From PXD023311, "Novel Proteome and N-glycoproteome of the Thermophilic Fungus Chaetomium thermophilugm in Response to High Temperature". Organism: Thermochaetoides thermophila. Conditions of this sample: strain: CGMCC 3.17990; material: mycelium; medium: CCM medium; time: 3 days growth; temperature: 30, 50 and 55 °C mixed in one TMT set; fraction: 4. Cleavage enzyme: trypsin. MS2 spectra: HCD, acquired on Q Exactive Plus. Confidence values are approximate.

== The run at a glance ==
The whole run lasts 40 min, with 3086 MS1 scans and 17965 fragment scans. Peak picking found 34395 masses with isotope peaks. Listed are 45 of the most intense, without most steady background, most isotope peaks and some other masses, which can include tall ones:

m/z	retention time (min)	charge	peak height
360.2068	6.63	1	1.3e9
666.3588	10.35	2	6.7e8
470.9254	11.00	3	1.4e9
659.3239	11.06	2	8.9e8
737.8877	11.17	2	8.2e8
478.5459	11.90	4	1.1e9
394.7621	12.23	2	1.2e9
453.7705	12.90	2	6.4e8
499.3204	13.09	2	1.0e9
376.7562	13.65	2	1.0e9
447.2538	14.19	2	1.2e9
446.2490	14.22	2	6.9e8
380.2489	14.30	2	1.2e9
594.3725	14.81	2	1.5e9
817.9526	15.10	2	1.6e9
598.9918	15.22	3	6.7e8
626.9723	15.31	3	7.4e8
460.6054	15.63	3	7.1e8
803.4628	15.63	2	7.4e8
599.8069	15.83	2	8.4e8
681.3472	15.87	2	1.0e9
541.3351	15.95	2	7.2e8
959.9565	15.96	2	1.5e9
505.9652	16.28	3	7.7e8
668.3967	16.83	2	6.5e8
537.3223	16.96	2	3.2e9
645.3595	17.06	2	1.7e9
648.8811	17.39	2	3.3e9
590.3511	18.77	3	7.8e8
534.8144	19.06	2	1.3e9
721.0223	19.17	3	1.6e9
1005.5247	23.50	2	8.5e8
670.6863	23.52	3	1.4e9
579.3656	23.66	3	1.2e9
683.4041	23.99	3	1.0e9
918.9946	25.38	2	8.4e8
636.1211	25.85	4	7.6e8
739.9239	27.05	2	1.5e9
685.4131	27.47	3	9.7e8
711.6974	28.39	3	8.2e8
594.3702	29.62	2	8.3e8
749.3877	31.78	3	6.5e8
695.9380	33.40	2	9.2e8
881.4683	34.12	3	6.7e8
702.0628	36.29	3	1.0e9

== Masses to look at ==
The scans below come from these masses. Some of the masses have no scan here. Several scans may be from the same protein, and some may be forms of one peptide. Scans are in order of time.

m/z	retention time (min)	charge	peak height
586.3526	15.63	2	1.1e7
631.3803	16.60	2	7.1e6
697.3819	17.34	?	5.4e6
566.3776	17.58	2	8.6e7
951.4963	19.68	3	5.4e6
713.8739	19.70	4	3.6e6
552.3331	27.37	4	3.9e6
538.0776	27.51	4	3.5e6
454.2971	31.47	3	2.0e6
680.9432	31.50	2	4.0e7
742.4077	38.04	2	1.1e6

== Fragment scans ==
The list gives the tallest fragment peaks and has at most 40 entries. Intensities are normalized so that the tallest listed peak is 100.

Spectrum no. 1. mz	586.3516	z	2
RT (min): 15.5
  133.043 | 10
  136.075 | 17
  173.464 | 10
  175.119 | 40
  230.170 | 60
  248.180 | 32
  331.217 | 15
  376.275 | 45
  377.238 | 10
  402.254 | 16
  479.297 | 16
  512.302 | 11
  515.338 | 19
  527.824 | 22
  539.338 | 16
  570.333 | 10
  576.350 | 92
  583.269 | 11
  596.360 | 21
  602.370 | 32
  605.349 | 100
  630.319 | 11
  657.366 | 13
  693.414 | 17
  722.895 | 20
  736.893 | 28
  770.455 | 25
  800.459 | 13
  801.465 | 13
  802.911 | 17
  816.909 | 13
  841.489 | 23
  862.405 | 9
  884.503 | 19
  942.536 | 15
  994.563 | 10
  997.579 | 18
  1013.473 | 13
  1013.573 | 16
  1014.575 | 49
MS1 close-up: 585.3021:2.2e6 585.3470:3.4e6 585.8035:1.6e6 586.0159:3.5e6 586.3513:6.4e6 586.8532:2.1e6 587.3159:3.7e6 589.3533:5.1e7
Fragment ions: 175.12: y1 +R, 570.33: y5, 657.37: y6 +S, 841.49: y8 +AI, 331.22: b1 +[+229.1629]-T, 402.25: b2 +A, 515.34: b3 +I, 602.37: b4 +S, 770.46: b6 +PA, 884.50: b7 +N, 997.58: b8 +L, 230.17: cleaved tag
First choice: [+229.1629]-TAISPANLR
Est. probability: 0.99
Other contenders: none
From: Uncharacterized protein (CTHT_0058440, G0SCU3, Chaetomium thermophilum)

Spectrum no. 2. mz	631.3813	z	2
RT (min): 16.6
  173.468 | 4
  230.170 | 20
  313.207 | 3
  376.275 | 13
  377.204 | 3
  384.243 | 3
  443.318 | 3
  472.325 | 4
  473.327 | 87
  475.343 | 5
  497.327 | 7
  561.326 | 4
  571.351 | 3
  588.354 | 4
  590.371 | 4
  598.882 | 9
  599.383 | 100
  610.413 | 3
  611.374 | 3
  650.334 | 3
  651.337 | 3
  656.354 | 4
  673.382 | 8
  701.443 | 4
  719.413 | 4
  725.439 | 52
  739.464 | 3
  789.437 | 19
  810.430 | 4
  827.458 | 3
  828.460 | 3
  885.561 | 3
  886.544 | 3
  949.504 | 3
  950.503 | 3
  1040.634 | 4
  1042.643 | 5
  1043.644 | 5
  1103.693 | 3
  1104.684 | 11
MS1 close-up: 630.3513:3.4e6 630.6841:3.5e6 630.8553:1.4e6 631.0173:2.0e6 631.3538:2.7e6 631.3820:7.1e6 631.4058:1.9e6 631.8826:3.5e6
Fragment ions: 376.28: y1 +K[+229.1629], 473.33: y2 +P, 588.35: y3 +D, 701.44: y4 +I, 885.56: y6 +AI, 377.20: b1 +[+229.1629]-M[+15.9949], 561.33: b3 +AI, 789.44: b5 +ID, 384.24: b2-CH4SO, 497.33: b3-CH4SO, 610.41: b4-CH4SO, 725.44: b5-CH4SO, 599.38: precursor-CH4SO++, 230.17: cleaved tag
First choice: [+229.1629]-M[+15.9949]AIIDPK[+229.1629]
Est. probability: 0.99
Other contenders: none
From: Putative TATA binding protein interacting protein (CTHT_0027780, G0S784, Chaetomium thermophilum)

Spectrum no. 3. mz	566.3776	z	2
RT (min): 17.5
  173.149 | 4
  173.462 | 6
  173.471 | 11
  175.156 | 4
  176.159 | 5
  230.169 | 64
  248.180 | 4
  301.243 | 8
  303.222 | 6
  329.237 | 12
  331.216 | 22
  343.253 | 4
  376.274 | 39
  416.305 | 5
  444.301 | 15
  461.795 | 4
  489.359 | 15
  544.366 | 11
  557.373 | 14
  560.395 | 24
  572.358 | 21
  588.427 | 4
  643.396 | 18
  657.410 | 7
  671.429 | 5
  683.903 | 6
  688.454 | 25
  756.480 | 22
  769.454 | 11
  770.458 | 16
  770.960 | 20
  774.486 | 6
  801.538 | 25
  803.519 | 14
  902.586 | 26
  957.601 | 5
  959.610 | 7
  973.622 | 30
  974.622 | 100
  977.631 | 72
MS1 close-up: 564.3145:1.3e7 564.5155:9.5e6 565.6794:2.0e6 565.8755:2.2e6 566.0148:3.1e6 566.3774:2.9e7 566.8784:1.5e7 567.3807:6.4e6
Fragment ions: 376.27: y1 +K[+229.1629], 588.43: y3 +LV, 803.52: y6 +GSA, 329.24: b1 +[+229.1629]-V, 657.41: b5, 756.48: b6 +V, 301.24: a1, 557.37: precursor-H2O++, 230.17: cleaved tag
First choice: [+229.1629]-VGSALVK[+229.1629]
Est. probability: 0.95
Other contenders: none
From: Putative TATA binding protein interacting protein (CTHT_0027780, G0S784, Chaetomium thermophilum)

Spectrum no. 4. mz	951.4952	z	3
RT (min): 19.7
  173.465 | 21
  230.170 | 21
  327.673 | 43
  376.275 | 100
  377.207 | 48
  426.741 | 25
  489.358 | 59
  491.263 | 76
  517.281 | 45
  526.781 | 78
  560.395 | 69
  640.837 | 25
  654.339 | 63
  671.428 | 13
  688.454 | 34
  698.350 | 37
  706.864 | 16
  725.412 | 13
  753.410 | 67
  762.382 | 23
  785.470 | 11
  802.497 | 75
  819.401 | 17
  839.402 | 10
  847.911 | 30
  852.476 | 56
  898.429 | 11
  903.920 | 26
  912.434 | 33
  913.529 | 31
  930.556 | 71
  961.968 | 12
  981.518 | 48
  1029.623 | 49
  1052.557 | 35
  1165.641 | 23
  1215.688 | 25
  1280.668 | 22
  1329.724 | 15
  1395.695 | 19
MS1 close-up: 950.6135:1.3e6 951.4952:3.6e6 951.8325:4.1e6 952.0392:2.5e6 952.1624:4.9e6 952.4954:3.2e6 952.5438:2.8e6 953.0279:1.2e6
Fragment ions: 376.28: y1 +K[+229.1629], 489.36: y2 +I, 560.40: y3 +A, 688.45: y4 +Q, 802.50: y5 +N, 930.56: y6 +Q, 1029.62: y7 +V, 1215.69: y9 +GE, 1329.72: y10 +N, 517.28: b3 +[+229.1629]-TAD, 654.34: b4 +H, 327.67: b4++, 753.41: b5 +V, 377.21: b5++, 852.48: b6 +V, 426.74: b6++, 981.52: b7 +E, 491.26: b7++, 1052.56: b8 +A, 526.78: b8++, 1165.64: b9 +L, 1280.67: b10 +D, 640.84: b10++, 1395.70: b11 +D, 698.35: b11++, 762.38: b12++ +Q, 819.40: b13++ +N, 847.91: b14++ +G, 912.43: b15++ +E, 961.97: b16++ +V, 671.43: y4-NH3, 785.47: y5-NH3, 913.53: y6-NH3, 839.40: b14-NH3++, 903.92: b15-NH3++, 725.41: a5, 230.17: cleaved tag
First choice: [+229.1629]-TADHVVEALDDQNGEVQNQAIK[+229.1629]
Est. probability: 0.99
Other contenders: none
From: Putative TATA binding protein interacting protein (CTHT_0027780, G0S784, Chaetomium thermophilum)

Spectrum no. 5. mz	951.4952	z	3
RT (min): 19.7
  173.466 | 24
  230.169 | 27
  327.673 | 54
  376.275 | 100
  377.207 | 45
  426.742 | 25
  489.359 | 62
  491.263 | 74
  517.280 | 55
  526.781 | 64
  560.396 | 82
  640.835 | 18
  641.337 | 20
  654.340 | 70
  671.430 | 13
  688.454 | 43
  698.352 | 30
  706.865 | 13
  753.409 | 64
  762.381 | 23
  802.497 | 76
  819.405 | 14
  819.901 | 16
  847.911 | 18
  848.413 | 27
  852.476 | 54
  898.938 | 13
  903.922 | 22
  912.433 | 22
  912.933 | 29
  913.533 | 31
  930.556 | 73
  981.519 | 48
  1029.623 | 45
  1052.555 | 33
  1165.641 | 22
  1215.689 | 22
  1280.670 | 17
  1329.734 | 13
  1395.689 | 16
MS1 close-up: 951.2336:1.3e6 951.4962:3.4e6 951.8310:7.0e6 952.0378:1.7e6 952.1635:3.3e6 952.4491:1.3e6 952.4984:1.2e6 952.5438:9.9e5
The same precursor as scan 4 and at about the same time. Shared peaks include that scan's y2, y3, y4, y5, y6, y7, y9 and y10.
Fragment ions: 376.28: y1 +K[+229.1629], 489.36: y2 +I, 560.40: y3 +A, 688.45: y4 +Q, 802.50: y5 +N, 930.56: y6 +Q, 1029.62: y7 +V, 1215.69: y9 +GE, 1329.73: y10 +N, 517.28: b3 +[+229.1629]-TAD, 654.34: b4 +H, 327.67: b4++, 753.41: b5 +V, 377.21: b5++, 852.48: b6 +V, 426.74: b6++, 981.52: b7 +E, 491.26: b7++, 1052.56: b8 +A, 526.78: b8++, 1165.64: b9 +L, 1280.67: b10 +D, 640.84: b10++, 1395.69: b11 +D, 698.35: b11++, 762.38: b12++ +Q, 819.41: b13++ +N, 847.91: b14++ +G, 912.43: b15++ +E, 671.43: y4-NH3, 913.53: y6-NH3, 903.92: b15-NH3++, 230.17: cleaved tag, 641.34: b10++ isotope, 819.90: b13++ isotope, 848.41: b14++ isotope, 912.93: b15++ isotope
First choice: [+229.1629]-TADHVVEALDDQNGEVQNQAIK[+229.1629]
Est. probability: 0.99
Other contenders: none
From: Putative TATA binding protein interacting protein (CTHT_0027780, G0S784, Chaetomium thermophilum)

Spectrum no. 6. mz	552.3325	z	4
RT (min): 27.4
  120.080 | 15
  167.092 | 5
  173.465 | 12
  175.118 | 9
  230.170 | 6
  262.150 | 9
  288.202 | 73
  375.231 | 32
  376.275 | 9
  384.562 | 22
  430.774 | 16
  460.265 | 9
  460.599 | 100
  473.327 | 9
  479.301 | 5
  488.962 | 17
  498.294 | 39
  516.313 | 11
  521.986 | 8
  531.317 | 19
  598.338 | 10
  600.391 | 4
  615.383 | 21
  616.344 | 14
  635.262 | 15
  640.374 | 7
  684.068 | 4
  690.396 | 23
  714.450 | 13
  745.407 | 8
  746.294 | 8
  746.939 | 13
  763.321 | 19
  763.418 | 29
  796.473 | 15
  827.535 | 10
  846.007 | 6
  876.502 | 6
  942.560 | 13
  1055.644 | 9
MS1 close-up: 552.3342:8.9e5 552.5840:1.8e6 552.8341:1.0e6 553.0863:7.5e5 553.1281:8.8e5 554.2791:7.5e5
Fragment ions: 175.12: y1 +R, 288.20: y2 +L, 516.31: y4 +ID, 615.38: y5 +V, 714.45: y6 +V, 827.54: y7 +L, 942.56: y8 +D, 1055.64: y9 +L, 430.77: b3++ +[+229.1629]-LC[+57.0215]K[+229.1629], 479.30: b4++ +P, 384.56: b5+++ +H[+57.0215], 690.40: b7++ +LD, 460.60: b7+++, 746.94: b8++ +L, 498.29: b8+++, 796.47: b9++ +V, 531.32: b9+++, 846.01: b10++ +V, 640.37: b12+++ +ID, 230.17: cleaved tag
First choice: [+229.1629]-LC[+57.0215]K[+229.1629]PH[+57.0215]LDLVVIDLR
Est. probability: 0.90
Other contenders: none
From: Rhodanese domain-containing protein (CTHT_0072010, G0SFT0, Chaetomium thermophilum)

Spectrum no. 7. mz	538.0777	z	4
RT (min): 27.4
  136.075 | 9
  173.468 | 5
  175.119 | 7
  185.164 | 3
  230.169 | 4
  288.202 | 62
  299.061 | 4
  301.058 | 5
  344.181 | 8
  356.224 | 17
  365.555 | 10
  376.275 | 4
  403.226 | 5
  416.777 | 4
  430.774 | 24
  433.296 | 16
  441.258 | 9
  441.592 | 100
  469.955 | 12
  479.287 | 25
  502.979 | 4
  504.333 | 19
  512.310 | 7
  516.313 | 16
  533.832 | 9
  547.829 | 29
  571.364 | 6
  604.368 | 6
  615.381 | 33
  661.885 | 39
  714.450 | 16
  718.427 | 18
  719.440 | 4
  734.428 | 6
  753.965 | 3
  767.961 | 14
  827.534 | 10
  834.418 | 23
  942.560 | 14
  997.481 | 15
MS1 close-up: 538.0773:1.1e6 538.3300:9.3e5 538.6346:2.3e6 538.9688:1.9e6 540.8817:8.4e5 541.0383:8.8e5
Compared with scan 6, the neutral mass is about 57.02 Da lighter. The peaks in common include that scan's b3++, y1, y2, y4, y5, y6, y7 and y8. Moved by the same mass, divided by the ion's charge: scan 6's b5+++ to 365.56, b7++ to 661.89, b7+++ to 441.59, b8++ to 718.43, b8+++ to 479.29.
Fragment ions: 175.12: y1 +R, 288.20: y2 +L, 403.23: y3 +D, 516.31: y4 +I, 615.38: y5 +V, 714.45: y6 +V, 827.53: y7 +L, 942.56: y8 +D, 430.77: b3++ +[+229.1629]-LC[+57.0215]K[+229.1629], 547.83: b5++ +PH, 365.56: b5+++, 604.37: b6++ +L, 661.89: b7++ +D, 441.59: b7+++, 718.43: b8++ +L, 479.29: b8+++, 767.96: b9++ +V, 512.31: b9+++, 230.17: cleaved tag
First choice: [+229.1629]-LC[+57.0215]K[+229.1629]PHLDLVVIDLR
Est. probability: 0.99
Other contenders: none
From: Rhodanese domain-containing protein (CTHT_0072010, G0SFT0, Chaetomium thermophilum)

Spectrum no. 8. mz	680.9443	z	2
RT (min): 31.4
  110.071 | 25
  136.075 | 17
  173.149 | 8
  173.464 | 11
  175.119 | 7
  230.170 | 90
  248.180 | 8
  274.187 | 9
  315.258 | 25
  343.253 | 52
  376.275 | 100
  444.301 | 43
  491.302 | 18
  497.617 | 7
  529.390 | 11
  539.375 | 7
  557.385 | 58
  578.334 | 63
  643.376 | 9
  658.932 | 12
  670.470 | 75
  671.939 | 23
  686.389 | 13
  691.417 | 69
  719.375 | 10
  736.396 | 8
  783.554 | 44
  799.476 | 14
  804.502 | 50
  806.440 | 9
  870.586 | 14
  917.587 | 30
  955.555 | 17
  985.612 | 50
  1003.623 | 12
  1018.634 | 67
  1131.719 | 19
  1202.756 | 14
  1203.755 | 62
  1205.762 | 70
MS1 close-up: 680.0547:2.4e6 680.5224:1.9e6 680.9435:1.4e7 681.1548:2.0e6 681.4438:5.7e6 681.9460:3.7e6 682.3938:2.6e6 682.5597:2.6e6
Fragment ions: 376.28: y1 +K[+229.1629], 491.30: y2 +D, 578.33: y3 +S, 691.42: y4 +L, 804.50: y5 +L, 917.59: y6 +L, 1018.63: y7 +T, 343.25: b1 +[+229.1629]-L, 444.30: b2 +T, 557.39: b3 +L, 670.47: b4 +L, 783.55: b5 +L, 870.59: b6 +S, 985.61: b7 +D, 539.38: b3-H2O, 315.26: a1, 529.39: a3, 671.94: precursor-H2O++, 230.17: cleaved tag
First choice: [+229.1629]-LTLLLSDK[+229.1629]
Est. probability: 0.99
Other contenders: none
From: Putative TATA binding protein interacting protein (CTHT_0027780, G0S784, Chaetomium thermophilum)

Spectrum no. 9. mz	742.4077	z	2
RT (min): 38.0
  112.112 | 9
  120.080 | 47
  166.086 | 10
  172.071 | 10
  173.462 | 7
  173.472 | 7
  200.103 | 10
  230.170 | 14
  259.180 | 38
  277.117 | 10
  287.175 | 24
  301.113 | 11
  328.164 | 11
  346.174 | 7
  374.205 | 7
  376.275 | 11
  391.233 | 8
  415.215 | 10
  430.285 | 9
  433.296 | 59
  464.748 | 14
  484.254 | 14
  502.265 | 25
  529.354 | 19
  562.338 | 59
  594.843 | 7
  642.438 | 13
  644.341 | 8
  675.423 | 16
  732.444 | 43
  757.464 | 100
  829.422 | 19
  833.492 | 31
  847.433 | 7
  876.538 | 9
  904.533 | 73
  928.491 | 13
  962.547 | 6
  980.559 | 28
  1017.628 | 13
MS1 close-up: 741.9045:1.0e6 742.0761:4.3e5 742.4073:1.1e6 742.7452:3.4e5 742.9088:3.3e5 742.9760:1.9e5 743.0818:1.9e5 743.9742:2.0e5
Fragment ions: 166.09: y1 +F, 430.29: b2 +[+229.1629]-VT, 529.35: b3 +V, 642.44: b4 +L, 757.46: b5 +D, 904.53: b6 +F, 277.12: y2-H2O, 876.54: a6, 301.11: int NGE, 120.08: imm. F, 230.17: cleaved tag
First choice: [+229.1629]-VTVLDFINGEF selected as M+1
Est. probability: 0.99
Other contenders: none
From: Stress-response A/B barrel domain-containing protein (CTHT_0071890, G0SFR9, Chaetomium thermophilum)

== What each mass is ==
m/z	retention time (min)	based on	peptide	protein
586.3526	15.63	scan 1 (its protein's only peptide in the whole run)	[+229.1629]-TAISPANLR	Uncharacterized protein (G0SCU3) (rests on one peptide)
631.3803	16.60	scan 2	[+229.1629]-M[+15.9949]AIIDPK[+229.1629]	Putative TATA binding protein interacting protein (G0S784)
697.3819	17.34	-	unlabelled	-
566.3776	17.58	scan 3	[+229.1629]-VGSALVK[+229.1629]	Putative TATA binding protein interacting protein (G0S784)
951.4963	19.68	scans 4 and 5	[+229.1629]-TADHVVEALDDQNGEVQNQAIK[+229.1629]	Putative TATA binding protein interacting protein (G0S784)
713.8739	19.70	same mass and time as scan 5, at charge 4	[+229.1629]-TADHVVEALDDQNGEVQNQAIK[+229.1629]	Putative TATA binding protein interacting protein (G0S784)
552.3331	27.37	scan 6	[+229.1629]-LC[+57.0215]K[+229.1629]PH[+57.0215]LDLVVIDLR	Rhodanese domain-containing protein (G0SFT0)
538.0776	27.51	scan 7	[+229.1629]-LC[+57.0215]K[+229.1629]PHLDLVVIDLR	Rhodanese domain-containing protein (G0SFT0)
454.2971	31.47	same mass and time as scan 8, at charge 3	[+229.1629]-LTLLLSDK[+229.1629]	Putative TATA binding protein interacting protein (G0S784)
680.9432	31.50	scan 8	[+229.1629]-LTLLLSDK[+229.1629]	Putative TATA binding protein interacting protein (G0S784)
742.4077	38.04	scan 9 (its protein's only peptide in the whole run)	[+229.1629]-VTVLDFINGEF selected as M+1	Stress-response A/B barrel domain-containing protein (G0SFR9) (rests on one peptide)

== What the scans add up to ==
- Scans 2, 3, 4, 5 and 8: 4 peptides of Putative TATA binding protein interacting protein (CTHT_0027780, G0S784, Chaetomium thermophilum). These scans cover residues 58-79, 426-432, 1070-1076 and 1292-1299 of its 1353 residues.